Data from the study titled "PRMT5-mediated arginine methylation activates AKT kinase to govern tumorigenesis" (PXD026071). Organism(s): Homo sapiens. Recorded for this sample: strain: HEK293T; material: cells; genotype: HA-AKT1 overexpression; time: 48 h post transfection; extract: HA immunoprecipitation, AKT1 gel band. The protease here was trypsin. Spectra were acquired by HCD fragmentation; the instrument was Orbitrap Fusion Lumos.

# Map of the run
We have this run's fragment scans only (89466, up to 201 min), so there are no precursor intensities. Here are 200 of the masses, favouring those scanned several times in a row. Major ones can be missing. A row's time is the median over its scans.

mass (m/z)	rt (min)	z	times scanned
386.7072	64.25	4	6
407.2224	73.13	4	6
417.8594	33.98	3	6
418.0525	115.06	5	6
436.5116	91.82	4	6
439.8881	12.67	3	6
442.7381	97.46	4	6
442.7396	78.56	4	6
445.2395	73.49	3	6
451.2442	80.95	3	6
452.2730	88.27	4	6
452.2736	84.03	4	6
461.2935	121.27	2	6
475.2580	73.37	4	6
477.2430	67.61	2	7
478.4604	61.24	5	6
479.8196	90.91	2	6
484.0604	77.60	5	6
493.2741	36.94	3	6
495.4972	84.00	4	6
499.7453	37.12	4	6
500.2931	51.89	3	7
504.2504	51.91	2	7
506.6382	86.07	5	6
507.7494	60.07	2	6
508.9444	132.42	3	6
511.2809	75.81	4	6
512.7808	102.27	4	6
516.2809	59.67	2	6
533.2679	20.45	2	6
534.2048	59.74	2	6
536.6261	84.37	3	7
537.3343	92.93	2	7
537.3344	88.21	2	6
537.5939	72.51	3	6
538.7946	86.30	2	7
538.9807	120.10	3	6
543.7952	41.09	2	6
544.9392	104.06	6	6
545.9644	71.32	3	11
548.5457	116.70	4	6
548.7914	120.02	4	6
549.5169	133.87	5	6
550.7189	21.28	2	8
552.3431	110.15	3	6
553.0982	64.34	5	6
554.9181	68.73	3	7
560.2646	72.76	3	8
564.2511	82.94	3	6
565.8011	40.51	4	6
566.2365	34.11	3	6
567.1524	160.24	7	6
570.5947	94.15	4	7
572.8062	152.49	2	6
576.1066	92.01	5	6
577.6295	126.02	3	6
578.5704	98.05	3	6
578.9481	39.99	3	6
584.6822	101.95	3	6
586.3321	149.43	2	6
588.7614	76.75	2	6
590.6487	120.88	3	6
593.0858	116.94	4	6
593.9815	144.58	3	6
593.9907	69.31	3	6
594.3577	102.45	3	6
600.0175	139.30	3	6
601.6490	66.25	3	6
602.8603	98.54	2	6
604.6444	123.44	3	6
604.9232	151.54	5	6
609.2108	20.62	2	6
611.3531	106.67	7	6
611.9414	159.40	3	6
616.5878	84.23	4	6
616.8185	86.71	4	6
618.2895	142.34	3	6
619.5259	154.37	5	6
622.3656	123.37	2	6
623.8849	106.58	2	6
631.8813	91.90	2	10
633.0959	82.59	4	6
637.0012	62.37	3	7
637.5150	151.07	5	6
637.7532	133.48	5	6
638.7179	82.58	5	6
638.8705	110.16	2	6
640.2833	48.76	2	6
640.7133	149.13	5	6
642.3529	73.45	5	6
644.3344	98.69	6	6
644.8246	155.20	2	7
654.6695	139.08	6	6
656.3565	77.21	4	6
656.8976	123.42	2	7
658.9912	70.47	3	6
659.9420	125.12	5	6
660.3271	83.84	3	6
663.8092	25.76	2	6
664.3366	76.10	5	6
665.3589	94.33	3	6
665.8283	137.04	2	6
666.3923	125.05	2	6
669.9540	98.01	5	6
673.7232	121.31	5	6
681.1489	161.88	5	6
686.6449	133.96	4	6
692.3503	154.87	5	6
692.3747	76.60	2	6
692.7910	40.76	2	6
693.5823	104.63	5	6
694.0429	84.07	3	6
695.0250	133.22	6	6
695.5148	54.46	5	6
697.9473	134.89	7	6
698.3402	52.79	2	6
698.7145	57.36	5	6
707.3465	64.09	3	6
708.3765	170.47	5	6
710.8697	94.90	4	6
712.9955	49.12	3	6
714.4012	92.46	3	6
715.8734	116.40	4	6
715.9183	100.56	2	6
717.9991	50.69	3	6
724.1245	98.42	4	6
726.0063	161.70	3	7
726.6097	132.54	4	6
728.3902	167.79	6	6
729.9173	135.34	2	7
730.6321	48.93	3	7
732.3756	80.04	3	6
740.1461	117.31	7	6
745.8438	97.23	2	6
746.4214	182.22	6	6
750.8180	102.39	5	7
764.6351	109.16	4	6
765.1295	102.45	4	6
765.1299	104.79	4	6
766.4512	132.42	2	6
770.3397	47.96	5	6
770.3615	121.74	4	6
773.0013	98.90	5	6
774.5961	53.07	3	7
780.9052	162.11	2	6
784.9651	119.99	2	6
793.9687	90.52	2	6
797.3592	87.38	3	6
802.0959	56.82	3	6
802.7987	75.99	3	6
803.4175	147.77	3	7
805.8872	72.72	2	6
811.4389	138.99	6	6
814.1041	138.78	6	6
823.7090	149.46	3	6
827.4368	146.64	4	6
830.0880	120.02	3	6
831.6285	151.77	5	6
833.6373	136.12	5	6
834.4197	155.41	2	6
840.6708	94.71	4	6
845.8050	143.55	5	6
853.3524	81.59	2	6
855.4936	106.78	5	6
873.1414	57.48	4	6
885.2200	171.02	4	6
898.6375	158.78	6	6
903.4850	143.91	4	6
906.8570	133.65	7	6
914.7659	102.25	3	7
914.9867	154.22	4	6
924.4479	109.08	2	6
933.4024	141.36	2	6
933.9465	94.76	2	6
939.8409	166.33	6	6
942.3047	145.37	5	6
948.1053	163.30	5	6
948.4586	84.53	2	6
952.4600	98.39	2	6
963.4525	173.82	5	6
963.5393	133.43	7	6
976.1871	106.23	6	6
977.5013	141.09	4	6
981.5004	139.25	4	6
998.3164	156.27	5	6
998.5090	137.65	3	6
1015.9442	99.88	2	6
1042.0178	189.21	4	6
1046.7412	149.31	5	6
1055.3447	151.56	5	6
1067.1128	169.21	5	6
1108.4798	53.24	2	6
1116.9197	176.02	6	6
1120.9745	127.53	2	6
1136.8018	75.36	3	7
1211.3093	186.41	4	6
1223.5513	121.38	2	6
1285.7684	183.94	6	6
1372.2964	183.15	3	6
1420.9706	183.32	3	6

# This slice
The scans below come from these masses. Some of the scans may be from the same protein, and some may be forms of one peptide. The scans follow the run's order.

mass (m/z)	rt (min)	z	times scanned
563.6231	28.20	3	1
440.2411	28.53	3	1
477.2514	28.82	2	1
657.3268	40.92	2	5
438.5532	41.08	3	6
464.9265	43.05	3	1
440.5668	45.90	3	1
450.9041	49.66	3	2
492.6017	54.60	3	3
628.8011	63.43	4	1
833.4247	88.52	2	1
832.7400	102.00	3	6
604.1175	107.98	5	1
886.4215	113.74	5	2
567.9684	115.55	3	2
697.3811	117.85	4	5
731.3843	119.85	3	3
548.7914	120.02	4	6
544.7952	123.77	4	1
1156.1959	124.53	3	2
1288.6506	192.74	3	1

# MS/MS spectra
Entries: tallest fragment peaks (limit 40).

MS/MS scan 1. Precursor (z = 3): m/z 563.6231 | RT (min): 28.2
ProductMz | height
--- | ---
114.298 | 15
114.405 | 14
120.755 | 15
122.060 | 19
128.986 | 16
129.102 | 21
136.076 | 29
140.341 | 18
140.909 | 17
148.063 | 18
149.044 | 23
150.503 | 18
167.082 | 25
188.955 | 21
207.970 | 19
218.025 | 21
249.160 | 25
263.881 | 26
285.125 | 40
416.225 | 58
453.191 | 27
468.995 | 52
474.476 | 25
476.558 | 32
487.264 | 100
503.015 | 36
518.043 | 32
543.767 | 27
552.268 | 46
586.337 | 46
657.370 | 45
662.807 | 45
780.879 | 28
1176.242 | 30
Rank 1: KGYRHDSSTAVAGSPR
Conf.: strong, 90%
Assignments: y4 at 416.225, y5 at 487.264, y6 at 586.337, y7 at 657.370, y15++ at 780.879, b10++ at 552.268, imm Y at 136.076

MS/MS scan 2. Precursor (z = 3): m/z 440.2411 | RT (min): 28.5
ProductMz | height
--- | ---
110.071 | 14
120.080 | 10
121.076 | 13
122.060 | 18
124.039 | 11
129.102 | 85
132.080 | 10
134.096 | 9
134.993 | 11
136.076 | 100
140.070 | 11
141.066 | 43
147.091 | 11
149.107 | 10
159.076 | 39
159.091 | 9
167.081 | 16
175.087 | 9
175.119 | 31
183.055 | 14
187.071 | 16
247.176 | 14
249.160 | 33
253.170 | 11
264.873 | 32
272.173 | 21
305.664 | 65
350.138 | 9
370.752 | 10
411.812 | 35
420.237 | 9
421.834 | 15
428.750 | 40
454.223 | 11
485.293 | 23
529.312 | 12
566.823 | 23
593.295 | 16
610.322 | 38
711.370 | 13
Rank 1: GEYIKNWRPR
Conf.: very strong, 99%
Assignments: y1 at 175.119, y2 at 272.173, y6++ at 428.750, y7++ at 485.293, y8++ at 566.823, b2 at 187.071, b3 at 350.138, y5-NH3 at 711.370, y6-NH3++ at 420.237, a2 at 159.076, imm Y at 136.076, imm W at 159.091

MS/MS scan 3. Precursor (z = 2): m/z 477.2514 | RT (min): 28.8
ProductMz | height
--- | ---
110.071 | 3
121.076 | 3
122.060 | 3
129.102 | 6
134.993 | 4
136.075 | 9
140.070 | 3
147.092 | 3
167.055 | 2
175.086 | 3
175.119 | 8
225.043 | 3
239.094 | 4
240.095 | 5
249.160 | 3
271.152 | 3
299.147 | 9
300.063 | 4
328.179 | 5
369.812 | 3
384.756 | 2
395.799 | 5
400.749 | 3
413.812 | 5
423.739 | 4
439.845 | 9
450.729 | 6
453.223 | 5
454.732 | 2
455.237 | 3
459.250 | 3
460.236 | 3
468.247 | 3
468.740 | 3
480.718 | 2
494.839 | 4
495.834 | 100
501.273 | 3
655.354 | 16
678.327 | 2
Rank 1: [+27.9949]-NRPGPQTR
Conf.: moderate, 80%
Assignments: y1 at 175.119, y4 at 501.273, y6 at 655.354, y6++ at 328.179, b2 at 299.147, b4 at 453.223, b6 at 678.327, a2 at 271.152, precursor-H2O++ at 468.247, precursor-NH3++ at 468.740

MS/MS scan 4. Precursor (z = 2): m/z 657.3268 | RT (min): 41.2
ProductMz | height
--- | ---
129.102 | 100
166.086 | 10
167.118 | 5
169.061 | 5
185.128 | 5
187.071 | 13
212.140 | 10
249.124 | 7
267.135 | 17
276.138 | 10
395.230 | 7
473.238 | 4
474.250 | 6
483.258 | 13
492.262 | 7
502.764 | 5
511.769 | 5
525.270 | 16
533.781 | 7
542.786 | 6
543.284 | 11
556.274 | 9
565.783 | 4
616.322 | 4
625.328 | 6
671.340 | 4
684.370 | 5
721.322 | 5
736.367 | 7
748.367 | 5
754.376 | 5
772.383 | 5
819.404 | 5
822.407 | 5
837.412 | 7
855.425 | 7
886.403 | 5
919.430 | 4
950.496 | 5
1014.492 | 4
Rank 1: [+27.9949]-ASGSKPSPSPENK
Conf.: very weak, 30%
Also possible: AS[+27.9949]GSKPSPSPENK [very weak, 10%]
Assignments, assuming the first: y6 at 671.340, y8 at 855.425, y9++ at 492.262, b2 at 187.071, b6 at 556.274, y1-H2O at 129.102, y8-H2O at 837.412, y9-H2O++ at 483.258, b2-H2O at 169.061

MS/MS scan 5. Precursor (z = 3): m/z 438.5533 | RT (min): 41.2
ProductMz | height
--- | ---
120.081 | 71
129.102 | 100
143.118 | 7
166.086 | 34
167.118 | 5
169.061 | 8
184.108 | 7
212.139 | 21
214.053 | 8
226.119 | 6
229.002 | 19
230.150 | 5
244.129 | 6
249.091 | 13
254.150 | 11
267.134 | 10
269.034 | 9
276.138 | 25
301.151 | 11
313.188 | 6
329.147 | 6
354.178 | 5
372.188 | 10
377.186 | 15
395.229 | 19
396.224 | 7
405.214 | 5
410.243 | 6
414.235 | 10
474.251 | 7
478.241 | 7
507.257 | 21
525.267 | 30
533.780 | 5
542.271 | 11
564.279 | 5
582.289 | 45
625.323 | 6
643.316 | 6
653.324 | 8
Rank 1: [+27.9949]-ASGSKPSPSPENK
Conf.: very weak, 25%
Also possible: AS[+27.9949]GSKPSPSPENK [very weak, 5%]
Assignments, assuming the first: y4++ at 244.129, y11++ at 564.279, b7 at 643.316, y1-H2O at 129.102, y3-H2O at 372.188, y6-H2O at 653.324, b2-H2O at 169.061

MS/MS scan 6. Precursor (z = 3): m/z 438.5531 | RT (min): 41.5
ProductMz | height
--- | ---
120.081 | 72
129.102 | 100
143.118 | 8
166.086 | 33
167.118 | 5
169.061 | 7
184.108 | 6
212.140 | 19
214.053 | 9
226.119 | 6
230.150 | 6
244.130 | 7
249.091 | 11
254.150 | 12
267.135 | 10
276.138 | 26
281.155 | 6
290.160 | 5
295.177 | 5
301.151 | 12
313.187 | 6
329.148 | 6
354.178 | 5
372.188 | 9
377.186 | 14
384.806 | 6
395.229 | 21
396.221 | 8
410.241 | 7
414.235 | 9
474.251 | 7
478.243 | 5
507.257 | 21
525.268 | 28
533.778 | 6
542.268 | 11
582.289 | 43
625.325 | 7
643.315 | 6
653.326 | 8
Rank 1: [+27.9949]-ASGSKPSPSPENK
Conf.: very weak, 25%
Also possible: AS[+27.9949]GSKPSPSPENK [very weak, 5%]
Assignments, assuming the first: y4++ at 244.130, b7 at 643.315, y1-H2O at 129.102, y3-H2O at 372.188, y6-H2O at 653.326, b2-H2O at 169.061

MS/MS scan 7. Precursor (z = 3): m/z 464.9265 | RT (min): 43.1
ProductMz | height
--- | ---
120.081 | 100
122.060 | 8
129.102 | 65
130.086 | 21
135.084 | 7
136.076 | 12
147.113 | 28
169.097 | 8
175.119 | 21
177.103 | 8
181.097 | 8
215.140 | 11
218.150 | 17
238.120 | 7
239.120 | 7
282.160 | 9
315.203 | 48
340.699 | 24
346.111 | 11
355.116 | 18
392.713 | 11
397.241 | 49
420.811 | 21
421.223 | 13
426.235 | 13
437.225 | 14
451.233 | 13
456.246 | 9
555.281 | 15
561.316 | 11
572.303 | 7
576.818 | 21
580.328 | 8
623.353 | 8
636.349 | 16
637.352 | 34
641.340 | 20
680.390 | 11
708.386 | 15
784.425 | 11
Rank 1: FKREFIQEPAK
Conf.: very strong, 99%
Assignments: y1 at 147.113, y2 at 218.150, y3 at 315.203, y5 at 572.303, y10++ at 623.353, b4 at 561.316, b5 at 708.386, y1-H2O at 129.102, y1-NH3 at 130.086, y4-H2O at 426.235, y5-NH3 at 555.281, a5 at 680.390, imm F at 120.081

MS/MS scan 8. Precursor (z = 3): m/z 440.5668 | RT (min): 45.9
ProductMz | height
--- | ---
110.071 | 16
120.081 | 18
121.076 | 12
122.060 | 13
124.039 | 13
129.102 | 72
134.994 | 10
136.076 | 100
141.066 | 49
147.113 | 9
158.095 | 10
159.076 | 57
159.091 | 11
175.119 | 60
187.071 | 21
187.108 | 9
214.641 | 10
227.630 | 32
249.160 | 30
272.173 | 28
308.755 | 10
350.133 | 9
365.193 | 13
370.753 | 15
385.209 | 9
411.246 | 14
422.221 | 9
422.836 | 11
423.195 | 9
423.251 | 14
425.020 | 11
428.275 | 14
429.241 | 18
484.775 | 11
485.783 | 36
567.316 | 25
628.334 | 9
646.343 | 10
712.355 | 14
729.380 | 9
Compared with scan 2, this peptide measures about 0.98 Da heavier. The peaks in common include that scan's b2, b3, y1 and y2. Moved by the same mass, divided by the ion's charge: scan 2's y6++ to 429.241, y7++ to 485.783, y8++ to 567.316.
Rank 1: GEYIKN[+0.9840]WRPR
Conf.: strong, 90%
Assignments: y1 at 175.119, y2 at 272.173, y3 at 428.275, y3++ at 214.641, y5 at 729.380, y5++ at 365.193, y6++ at 429.241, y7++ at 485.783, y8++ at 567.316, b2 at 187.071, b3 at 350.133, y1-NH3 at 158.095, y3-NH3 at 411.246, y5-NH3 at 712.355, a2 at 159.076, imm Y at 136.076, imm W at 159.091

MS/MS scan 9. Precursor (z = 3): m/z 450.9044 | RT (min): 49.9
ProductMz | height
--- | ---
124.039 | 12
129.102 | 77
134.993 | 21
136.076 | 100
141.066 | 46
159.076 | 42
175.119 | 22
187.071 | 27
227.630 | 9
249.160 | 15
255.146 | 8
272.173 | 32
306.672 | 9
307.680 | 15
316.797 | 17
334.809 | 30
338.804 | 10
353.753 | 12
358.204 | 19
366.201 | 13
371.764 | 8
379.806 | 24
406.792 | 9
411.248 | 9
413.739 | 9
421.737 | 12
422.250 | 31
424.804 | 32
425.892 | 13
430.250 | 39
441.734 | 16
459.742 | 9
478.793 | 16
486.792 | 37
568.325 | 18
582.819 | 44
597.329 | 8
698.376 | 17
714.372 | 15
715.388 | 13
Rank 1: unassigned

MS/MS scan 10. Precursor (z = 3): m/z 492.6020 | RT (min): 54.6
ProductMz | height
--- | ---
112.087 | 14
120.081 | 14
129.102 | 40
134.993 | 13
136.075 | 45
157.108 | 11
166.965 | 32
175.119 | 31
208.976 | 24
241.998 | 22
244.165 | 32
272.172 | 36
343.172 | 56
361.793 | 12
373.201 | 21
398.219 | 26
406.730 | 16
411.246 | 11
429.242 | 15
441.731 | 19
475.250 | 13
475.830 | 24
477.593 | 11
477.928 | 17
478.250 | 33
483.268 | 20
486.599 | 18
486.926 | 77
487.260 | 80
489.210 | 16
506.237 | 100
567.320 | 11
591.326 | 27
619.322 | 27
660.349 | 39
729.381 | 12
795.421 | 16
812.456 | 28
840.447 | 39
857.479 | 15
Against scan 8, this peptide measures about 156.11 Da heavier. Recurring here: scan 8's y1, y2, y5, y6++ and y8++. Shifted by that mass: that scan's b2 to 343.172 (b3 here), b3 to 506.237 (b4 here).
Rank 1: RGEYIKN[+0.9840]WRPR
Conf.: moderate, 70%
Assignments: y1 at 175.119, y2 at 272.172, y5 at 729.381, y6 at 857.479, y6++ at 429.242, y8++ at 567.320, y10++ at 660.349, b3 at 343.172, b4 at 506.237, b5 at 619.322, y1-H2O at 157.108, y3-NH3 at 411.246, y6-NH3 at 840.447, b4-NH3 at 489.210, a5 at 591.326, precursor-H2O+++ at 486.599, precursor-NH3+++ at 486.926, imm R-NH3 at 112.087, imm Y at 136.075, precursor-NH3+++ 13C at 487.260

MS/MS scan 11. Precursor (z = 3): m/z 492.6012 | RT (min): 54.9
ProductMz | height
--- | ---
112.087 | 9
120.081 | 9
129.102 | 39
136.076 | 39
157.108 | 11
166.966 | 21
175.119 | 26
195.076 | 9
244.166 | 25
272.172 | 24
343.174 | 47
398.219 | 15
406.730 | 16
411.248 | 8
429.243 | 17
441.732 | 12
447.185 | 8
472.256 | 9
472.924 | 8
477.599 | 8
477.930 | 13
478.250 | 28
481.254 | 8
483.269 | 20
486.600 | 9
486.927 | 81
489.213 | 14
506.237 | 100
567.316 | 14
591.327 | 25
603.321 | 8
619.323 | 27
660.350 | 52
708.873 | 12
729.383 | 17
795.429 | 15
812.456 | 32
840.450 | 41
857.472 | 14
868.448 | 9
Compared with scan 8, the neutral mass is about 156.10 Da heavier. Shared peaks include that scan's y1, y2, y5, y6++ and y8++. Shifted by that mass: scan 8's b2 to 343.174 (b3 here), b3 to 506.237 (b4 here).
Rank 1: RGEYIKN[+0.9840]WRPR
Conf.: moderate, 65%
Assignments: y1 at 175.119, y2 at 272.172, y5 at 729.383, y6 at 857.472, y6++ at 429.243, y8++ at 567.316, y10++ at 660.350, b3 at 343.174, b4 at 506.237, b5 at 619.323, y1-H2O at 157.108, y3-NH3 at 411.248, y6-NH3 at 840.450, b4-NH3 at 489.213, a5 at 591.327, precursor-H2O+++ at 486.600, precursor-NH3+++ at 486.927, imm R-NH3 at 112.087, imm Y at 136.076

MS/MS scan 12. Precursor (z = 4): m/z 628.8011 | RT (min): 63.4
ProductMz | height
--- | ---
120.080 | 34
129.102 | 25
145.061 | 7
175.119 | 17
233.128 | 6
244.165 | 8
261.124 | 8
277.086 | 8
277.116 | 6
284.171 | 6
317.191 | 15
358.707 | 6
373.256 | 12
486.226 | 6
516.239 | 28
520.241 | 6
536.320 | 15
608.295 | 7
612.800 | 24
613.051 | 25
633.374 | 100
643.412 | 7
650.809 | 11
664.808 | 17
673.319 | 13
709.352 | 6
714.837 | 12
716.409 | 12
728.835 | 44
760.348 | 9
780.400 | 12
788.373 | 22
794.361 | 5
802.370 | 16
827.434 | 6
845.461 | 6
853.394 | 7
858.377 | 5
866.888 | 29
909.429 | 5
Rank 1: AC[+57.0215]REKDRDPEAQFEM[+15.9949]PYVVR
Conf.: very strong, 99%
Assignments: y1 at 175.119, y3 at 373.256, y4 at 536.320, y5 at 633.374, y5++ at 317.191, y6 at 780.400, b6 at 760.348, b8++ at 516.239, b11++ at 664.808, b12++ at 728.835, b12+++ at 486.226, b13++ at 802.370, b14++ at 866.888, y6-CH4SO at 716.409, b14-NH3++ at 858.377, precursor-CH4SO++++ at 612.800, int(PY-CO) at 233.128, int(PY) at 261.124, int(EM[+15.9949]) at 277.086, imm F at 120.080, precursor-CH4SO++++ 13C at 613.051

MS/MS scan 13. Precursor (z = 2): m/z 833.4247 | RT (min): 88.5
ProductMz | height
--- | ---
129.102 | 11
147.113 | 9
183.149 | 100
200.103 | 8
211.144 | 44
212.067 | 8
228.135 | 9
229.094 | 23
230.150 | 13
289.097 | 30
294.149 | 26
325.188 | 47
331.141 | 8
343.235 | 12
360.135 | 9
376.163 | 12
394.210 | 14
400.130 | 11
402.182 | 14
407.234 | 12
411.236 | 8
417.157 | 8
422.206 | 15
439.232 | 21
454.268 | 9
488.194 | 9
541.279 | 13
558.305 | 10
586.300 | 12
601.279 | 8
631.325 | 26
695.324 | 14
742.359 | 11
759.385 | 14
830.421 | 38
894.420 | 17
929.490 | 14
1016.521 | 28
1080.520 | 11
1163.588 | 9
Rank 1: PLNNFSVAKC[+57.0215]QLM[+15.9949]K
Conf.: very strong, 99%
Assignments: y1 at 147.113, y2 at 294.149, y3 at 407.234, y5 at 695.324, b2 at 211.144, b3 at 325.188, b4 at 439.232, b5 at 586.300, y1-H2O at 129.102, y2-CH4SO at 230.150, y3-CH4SO at 343.235, y5-CH4SO at 631.325, b4-NH3 at 422.206, a2 at 183.149, a4 at 411.236, a5 at 558.305, int(LN) at 228.135, int(NN) at 229.094, int(C[+57.0215]Q) at 289.097, int(NNF) at 376.163, int(C[+57.0215]QL) at 402.182

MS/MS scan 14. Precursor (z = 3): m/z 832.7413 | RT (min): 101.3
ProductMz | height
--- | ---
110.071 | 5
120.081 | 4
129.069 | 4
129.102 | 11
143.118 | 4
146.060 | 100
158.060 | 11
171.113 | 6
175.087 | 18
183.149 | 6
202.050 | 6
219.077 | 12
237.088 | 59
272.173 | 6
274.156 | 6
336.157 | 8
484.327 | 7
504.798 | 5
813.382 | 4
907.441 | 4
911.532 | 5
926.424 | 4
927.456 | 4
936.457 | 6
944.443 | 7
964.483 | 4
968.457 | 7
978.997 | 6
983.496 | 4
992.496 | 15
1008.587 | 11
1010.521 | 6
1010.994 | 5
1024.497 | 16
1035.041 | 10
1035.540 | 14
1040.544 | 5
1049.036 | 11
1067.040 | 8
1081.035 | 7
Rank 1: FYHKADGMLHISGLSSVDAGAYR isolated at M+1
Conf.: weak, 60%
Assignments: y20++ at 1024.497, y9-H2O at 907.441, imm H at 110.071, imm F at 120.081

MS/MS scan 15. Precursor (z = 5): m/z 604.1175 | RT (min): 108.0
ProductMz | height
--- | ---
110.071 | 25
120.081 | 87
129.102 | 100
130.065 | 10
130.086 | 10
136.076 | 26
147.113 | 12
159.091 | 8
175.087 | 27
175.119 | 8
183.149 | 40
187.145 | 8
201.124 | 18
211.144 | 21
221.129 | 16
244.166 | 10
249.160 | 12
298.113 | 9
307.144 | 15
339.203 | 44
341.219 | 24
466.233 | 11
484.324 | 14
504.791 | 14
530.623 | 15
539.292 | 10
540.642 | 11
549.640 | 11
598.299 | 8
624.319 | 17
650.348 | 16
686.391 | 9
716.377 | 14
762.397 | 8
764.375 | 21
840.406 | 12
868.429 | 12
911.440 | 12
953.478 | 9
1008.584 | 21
Rank 1: not identified

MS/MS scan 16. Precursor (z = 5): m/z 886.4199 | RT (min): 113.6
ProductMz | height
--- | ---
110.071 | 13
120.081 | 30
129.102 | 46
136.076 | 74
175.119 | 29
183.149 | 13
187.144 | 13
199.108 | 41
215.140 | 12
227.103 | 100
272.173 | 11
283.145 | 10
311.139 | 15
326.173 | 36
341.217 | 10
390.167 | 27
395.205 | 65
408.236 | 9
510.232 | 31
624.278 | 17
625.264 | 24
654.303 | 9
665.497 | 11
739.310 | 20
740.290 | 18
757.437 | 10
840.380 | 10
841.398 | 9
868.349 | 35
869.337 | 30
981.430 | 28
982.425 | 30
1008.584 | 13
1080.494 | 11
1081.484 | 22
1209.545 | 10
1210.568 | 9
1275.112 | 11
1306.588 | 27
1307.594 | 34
Rank 1: ITDFGLC[+57.0215]K[+14.0157]EGITDAATM[+15.9949]KTFC[+57.0215]GTPEYLAPEVLEDNDYGR
Conf.: weak, 40%
Also possible: ITDFGLC[+57.0215]KEGITDAATM[+15.9949]K[+14.0157]TFC[+57.0215]GTPEYLAPEVLEDNDYGR [weak, 40%]; ITD[+14.0157]FGLC[+57.0215]KEGITDAATM[+15.9949]KTFC[+57.0215]GTPEYLAPEVLEDNDYGR [very weak, 5%]
Assignments, assuming the first: y1 at 175.119, y3 at 395.205, y4 at 510.232, y5 at 624.278, y6 at 739.310, y7 at 868.349, y8 at 981.430, y9 at 1080.494, y10 at 1209.545, y11 at 1306.588, b2 at 215.140, b23++ at 1275.112, a2 at 187.144, int(TP) at 199.108, int(PE) at 227.103, int(PEV) at 326.173, int(PEY) at 390.167, imm F at 120.081, imm Y at 136.076, y8 13C at 982.425, y11 13C at 1307.594

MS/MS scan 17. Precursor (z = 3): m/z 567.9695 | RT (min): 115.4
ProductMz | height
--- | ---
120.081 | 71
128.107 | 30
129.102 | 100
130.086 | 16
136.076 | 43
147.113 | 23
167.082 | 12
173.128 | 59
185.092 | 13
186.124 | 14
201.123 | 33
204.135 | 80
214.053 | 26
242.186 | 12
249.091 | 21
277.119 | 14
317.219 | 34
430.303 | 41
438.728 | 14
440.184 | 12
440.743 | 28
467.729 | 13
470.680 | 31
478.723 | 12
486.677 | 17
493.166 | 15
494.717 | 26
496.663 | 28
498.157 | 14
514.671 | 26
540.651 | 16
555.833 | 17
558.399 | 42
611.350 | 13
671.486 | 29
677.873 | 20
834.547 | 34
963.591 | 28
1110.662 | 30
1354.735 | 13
Rank 1: VTM[+15.9949]NEFEYLKLLGK isolated at M+1
Conf.: strong, 90%
Assignments: y1 at 147.113, y2 at 204.135, y3 at 317.219, y4 at 430.303, y5 at 558.399, y6 at 671.486, y7 at 834.547, y8 at 963.591, y9 at 1110.662, y9++ at 555.833, b2 at 201.123, y1-H2O at 129.102, y1-NH3 at 130.086, y2-H2O at 186.124, y10-H2O++ at 611.350, a2 at 173.128, int(LK) at 242.186, int(TM[+15.9949]) at 249.091, int(EF) at 277.119, int(FEY) at 440.184, imm F at 120.081, imm Y at 136.076

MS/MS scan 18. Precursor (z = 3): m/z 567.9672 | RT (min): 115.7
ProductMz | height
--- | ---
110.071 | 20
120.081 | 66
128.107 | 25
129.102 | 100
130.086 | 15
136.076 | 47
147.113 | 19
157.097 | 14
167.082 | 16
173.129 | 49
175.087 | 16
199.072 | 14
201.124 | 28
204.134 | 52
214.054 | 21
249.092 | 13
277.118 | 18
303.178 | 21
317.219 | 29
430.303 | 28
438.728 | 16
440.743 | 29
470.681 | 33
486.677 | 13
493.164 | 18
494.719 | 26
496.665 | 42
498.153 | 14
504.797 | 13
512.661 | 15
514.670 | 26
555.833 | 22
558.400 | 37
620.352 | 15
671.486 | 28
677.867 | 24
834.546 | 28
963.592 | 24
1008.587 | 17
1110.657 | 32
Rank 1: VTM[+15.9949]NEFEYLKLLGK isolated at M+1
Conf.: strong, 90%
Assignments: y1 at 147.113, y2 at 204.134, y3 at 317.219, y4 at 430.303, y5 at 558.400, y6 at 671.486, y7 at 834.546, y8 at 963.592, y9 at 1110.657, y9++ at 555.833, y10++ at 620.352, b2 at 201.124, y1-H2O at 129.102, y1-NH3 at 130.086, a2 at 173.129, int(TM[+15.9949]) at 249.092, int(EF) at 277.118, imm F at 120.081, imm Y at 136.076

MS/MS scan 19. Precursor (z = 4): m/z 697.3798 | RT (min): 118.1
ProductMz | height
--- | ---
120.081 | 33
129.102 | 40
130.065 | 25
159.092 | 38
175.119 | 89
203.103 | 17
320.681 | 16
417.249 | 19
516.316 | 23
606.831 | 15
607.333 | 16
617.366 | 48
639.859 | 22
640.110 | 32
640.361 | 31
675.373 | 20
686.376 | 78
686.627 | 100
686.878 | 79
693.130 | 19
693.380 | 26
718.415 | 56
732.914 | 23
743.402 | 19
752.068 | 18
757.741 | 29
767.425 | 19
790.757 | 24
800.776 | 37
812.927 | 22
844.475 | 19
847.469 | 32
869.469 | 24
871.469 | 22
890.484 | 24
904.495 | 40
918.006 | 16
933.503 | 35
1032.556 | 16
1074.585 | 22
Rank 1: TERPRPNTFIIRC[+57.0215]LQWTTVIER
Conf.: strong, 90%
Assignments: y1 at 175.119, y3 at 417.249, y4 at 516.316, y5 at 617.366, y6 at 718.415, y7 at 904.495, y8 at 1032.556, y13++ at 844.475, y14++ at 918.006, y19+++ at 800.776, y20++++ at 639.859, b5 at 640.361, b5++ at 320.681, b10++ at 606.831, b18+++ at 757.741, b19+++ at 790.757, b21+++ at 871.469, b12-NH3++ at 732.914, b13-NH3++ at 812.927, b14-NH3++ at 869.469, b15-NH3++ at 933.503, a2 at 203.103, precursor-NH3++++ at 693.130, imm F at 120.081, imm W at 159.092, b10++ 13C at 607.333, y20++++ 13C at 640.110, precursor-NH3++++ 13C at 693.380

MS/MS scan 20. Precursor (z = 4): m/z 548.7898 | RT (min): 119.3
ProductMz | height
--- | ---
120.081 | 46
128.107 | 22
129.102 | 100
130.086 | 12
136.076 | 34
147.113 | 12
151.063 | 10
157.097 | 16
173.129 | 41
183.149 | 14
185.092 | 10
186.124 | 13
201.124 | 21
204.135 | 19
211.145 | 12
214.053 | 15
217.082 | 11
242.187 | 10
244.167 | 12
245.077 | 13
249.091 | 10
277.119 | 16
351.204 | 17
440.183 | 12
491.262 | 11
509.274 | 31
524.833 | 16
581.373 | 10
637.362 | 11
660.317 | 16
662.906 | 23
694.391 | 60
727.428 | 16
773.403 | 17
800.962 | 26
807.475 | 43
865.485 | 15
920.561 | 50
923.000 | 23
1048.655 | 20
Rank 1: VTM[+15.9949]NEFEYLKLLGKGTFGK isolated at M+1
Conf.: strong, 90%
Assignments: y1 at 147.113, y2 at 204.135, y3 at 351.204, y5 at 509.274, y7 at 694.391, y8 at 807.475, y9 at 920.561, y10 at 1048.655, y10++ at 524.833, y11++ at 581.373, y12++ at 662.906, y13++ at 727.428, y14++ at 800.962, y15++ at 865.485, b2 at 201.124, y1-H2O at 129.102, y1-NH3 at 130.086, y2-H2O at 186.124, y5-H2O at 491.262, a2 at 173.129, int(LK) at 242.187, int(TM[+15.9949]) at 249.091, int(EF) at 277.119, int(FEY) at 440.183, imm F at 120.081, imm Y at 136.076

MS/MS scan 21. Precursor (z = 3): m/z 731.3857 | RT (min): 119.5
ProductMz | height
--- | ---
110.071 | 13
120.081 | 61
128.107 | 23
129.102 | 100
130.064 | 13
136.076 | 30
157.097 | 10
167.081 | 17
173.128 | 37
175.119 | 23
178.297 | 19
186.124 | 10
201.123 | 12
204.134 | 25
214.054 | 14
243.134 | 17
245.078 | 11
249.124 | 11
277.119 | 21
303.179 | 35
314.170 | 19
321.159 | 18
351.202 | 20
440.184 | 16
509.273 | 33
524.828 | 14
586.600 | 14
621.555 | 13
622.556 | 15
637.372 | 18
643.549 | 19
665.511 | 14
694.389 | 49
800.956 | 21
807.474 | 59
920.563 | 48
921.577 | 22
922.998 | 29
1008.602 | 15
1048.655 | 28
Rank 1: KTM[+15.9949]NDFDYLKLLGKGTFGK
Conf.: moderate, 65%
Also possible: VTM[+15.9949]NEFEYLKLLGKGTFGK isolated at M+1 [very weak, 25%]
Assignments, assuming the first: y2 at 204.134, y3 at 351.202, y5 at 509.273, y6 at 637.372, y7 at 694.389, y8 at 807.474, y9 at 920.563, y10 at 1048.655, y10++ at 524.828, y1-H2O at 129.102, y2-H2O at 186.124, imm F at 120.081, imm Y at 136.076

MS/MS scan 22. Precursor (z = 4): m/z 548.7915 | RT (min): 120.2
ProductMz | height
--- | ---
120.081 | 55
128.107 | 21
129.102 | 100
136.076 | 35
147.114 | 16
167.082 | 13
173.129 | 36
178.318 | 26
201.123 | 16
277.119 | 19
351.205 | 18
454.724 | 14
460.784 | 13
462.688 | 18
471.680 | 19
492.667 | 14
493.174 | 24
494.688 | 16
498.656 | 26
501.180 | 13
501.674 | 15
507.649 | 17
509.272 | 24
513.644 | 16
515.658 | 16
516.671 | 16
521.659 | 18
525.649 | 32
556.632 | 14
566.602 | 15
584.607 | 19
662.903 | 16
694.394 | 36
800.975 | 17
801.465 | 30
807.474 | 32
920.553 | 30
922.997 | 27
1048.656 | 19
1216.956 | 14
Rank 1: KTM[+15.9949]NDFDYLKLLGKGTFGK
Conf.: moderate, 75%
Also possible: VTM[+15.9949]NEFEYLKLLGKGTFGK isolated at M+1 [very weak, 15%]
Assignments, assuming the first: y1 at 147.114, y3 at 351.205, y5 at 509.272, y7 at 694.394, y8 at 807.474, y9 at 920.553, y9++ at 460.784, y10 at 1048.656, y12++ at 662.903, y1-H2O at 129.102, imm F at 120.081, imm Y at 136.076

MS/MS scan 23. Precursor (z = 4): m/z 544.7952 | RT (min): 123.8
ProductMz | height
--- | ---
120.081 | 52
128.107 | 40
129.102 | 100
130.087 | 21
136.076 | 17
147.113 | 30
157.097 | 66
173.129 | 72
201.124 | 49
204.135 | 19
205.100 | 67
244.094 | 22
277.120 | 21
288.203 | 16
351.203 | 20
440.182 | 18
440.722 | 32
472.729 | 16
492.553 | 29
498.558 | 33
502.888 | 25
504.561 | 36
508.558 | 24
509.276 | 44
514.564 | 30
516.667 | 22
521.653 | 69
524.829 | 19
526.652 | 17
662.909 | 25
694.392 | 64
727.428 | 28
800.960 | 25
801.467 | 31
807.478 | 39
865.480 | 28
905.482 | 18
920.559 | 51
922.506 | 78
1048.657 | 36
Rank 1: VTMNEFEYLKLLGKGTFGK isolated at M+1
Conf.: strong, 90%
Assignments: y1 at 147.113, y2 at 204.135, y3 at 351.203, y5 at 509.276, y7 at 694.392, y8 at 807.478, y9 at 920.559, y10 at 1048.657, y10++ at 524.829, y12++ at 662.909, y13++ at 727.428, y14++ at 800.960, y15++ at 865.480, y16++ at 922.506, b2 at 201.124, y1-H2O at 129.102, y1-NH3 at 130.087, a2 at 173.129, int(NE) at 244.094, int(EF) at 277.120, int(FEY) at 440.182, imm F at 120.081, imm Y at 136.076, y14++ 13C at 801.467

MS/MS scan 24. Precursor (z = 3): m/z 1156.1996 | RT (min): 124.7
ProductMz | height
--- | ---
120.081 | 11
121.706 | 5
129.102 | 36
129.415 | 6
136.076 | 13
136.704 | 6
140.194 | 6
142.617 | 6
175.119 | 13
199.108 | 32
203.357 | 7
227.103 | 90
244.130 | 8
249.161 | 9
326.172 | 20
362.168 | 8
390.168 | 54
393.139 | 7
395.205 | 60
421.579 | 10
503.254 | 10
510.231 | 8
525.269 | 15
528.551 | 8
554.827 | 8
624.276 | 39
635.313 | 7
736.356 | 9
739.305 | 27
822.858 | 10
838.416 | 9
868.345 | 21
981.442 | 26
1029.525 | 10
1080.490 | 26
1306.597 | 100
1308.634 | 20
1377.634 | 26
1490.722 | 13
Rank 1: EGITDAATMKTFC[+57.0215]GTPEYLAPEVLEDNDYGR isolated at M+3
Conf.: strong, 90%
Assignments: y1 at 175.119, y3 at 395.205, y4 at 510.231, y5 at 624.276, y6 at 739.305, y7 at 868.345, y8 at 981.442, y9 at 1080.490, y11 at 1306.597, y12 at 1377.634, y13 at 1490.722, int(TP) at 199.108, int(PE) at 227.103, int(AAT) at 244.130, int(PEV) at 326.172, int(PEY) at 390.168, int(NDY) at 393.139, int(PEYL) at 503.254, imm F at 120.081, imm Y at 136.076

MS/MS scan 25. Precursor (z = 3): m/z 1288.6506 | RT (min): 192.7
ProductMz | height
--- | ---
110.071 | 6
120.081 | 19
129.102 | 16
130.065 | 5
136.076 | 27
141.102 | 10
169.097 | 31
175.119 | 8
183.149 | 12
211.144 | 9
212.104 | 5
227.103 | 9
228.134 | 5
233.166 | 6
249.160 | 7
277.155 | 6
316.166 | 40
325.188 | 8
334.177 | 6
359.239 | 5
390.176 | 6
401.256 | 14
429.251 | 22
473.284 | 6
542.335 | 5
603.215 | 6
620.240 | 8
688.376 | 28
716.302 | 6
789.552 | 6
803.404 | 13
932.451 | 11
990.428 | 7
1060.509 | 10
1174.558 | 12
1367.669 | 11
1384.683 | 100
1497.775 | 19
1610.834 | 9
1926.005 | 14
Rank 1: NSEAAM[+15.9949]LQELNFGAYLGLPAFLLPLNQEDNTNLAR
Conf.: strong, 90%
Assignments: y1 at 175.119, y3 at 359.239, y4 at 473.284, y6 at 688.376, y7 at 803.404, y8 at 932.451, y9 at 1060.509, y10 at 1174.558, y12 at 1384.683, y13 at 1497.775, y14 at 1610.834, y17 at 1926.005, b6 at 620.240, b9 at 990.428, y12-NH3 at 1367.669, b6-NH3 at 603.215, b7-NH3 at 716.302, int(PA-CO) at 141.102, int(PA) at 169.097, int(LP-CO) at 183.149, int(LP) at 211.144, int(LN) at 228.134, int(YL-CO) at 249.160, int(YL) at 277.155, int(PAF) at 316.166, int(PLN) at 325.188, int(YLG) at 334.177, int(NFGA) at 390.176, int(LPAF) at 429.251, int(PAFLL) at 542.335, imm F at 120.081, imm Y at 136.076

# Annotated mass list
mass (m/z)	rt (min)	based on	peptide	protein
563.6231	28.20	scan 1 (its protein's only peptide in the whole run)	KGYRHDSSTAVAGSPR	ASCC2 (rests on one peptide)
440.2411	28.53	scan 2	GEYIKNWRPR	AKT3
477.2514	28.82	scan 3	[+27.9949]-NRPGPQTR (uncertain)	PRMT5, if the peptide is right
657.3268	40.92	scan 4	[+27.9949]-ASGSKPSPSPENK (only a guess)	MXRA5, if the peptide is right
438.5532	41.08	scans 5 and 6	[+27.9949]-ASGSKPSPSPENK (only a guess)	MXRA5, if the peptide is right
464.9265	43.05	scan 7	FKREFIQEPAK	PRMT5
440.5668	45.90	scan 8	GEYIKN[+0.9840]WRPR	AKT3
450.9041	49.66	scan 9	unknown	-
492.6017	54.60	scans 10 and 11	RGEYIKN[+0.9840]WRPR (uncertain)	AKT3, if the peptide is right
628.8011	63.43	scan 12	AC[+57.0215]REKDRDPEAQFEM[+15.9949]PYVVR	PRMT5
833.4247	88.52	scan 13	PLNNFSVAKC[+57.0215]QLM[+15.9949]K	AKT3
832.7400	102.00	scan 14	FYHKADGMLHISGLSSVDAGAYR isolated at M+1 (uncertain)	MXRA5, if the peptide is right
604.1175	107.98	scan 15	unknown	-
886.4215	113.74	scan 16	ITDFGLC[+57.0215]K[+14.0157]EGITDAATM[+15.9949]KTFC[+57.0215]GTPEYLAPEVLEDNDYGR (site uncertain)	AKT3
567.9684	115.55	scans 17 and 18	VTM[+15.9949]NEFEYLKLLGK isolated at M+1	AKT1
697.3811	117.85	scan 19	TERPRPNTFIIRC[+57.0215]LQWTTVIER	AKT1
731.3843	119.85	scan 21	KTM[+15.9949]NDFDYLKLLGKGTFGK (uncertain)	AKT3, if the peptide is right
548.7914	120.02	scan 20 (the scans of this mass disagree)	VTM[+15.9949]NEFEYLKLLGKGTFGK isolated at M+1	AKT1
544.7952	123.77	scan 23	VTMNEFEYLKLLGKGTFGK isolated at M+1	AKT1
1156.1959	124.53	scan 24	EGITDAATMKTFC[+57.0215]GTPEYLAPEVLEDNDYGR isolated at M+3	AKT3
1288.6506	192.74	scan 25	NSEAAM[+15.9949]LQELNFGAYLGLPAFLLPLNQEDNTNLAR	PRMT5

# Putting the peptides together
- Scans 2, 8, 13, 16 and 24: 4 peptides of RAC-gamma serine/threonine-protein kinase (AKT3, Q9Y243). These scans cover residues 16-25, 50-63 and 287-325 of its 479 residues. Scans 10, 11, 21 and 22 may belong here too.
- Scans 7, 12 and 25: 3 peptides of Protein arginine N-methyltransferase 5 (PRMT5, O14744). These scans cover residues 50-60, 102-136 and 486-505 of its 637 residues. Scan 3 may belong here too.
- Scans 17, 18, 19, 20 and 23: 3 peptides of RAC-alpha serine/threonine-protein kinase (AKT1, P31749). These scans cover residues 65-86 and 145-163 of its 480 residues.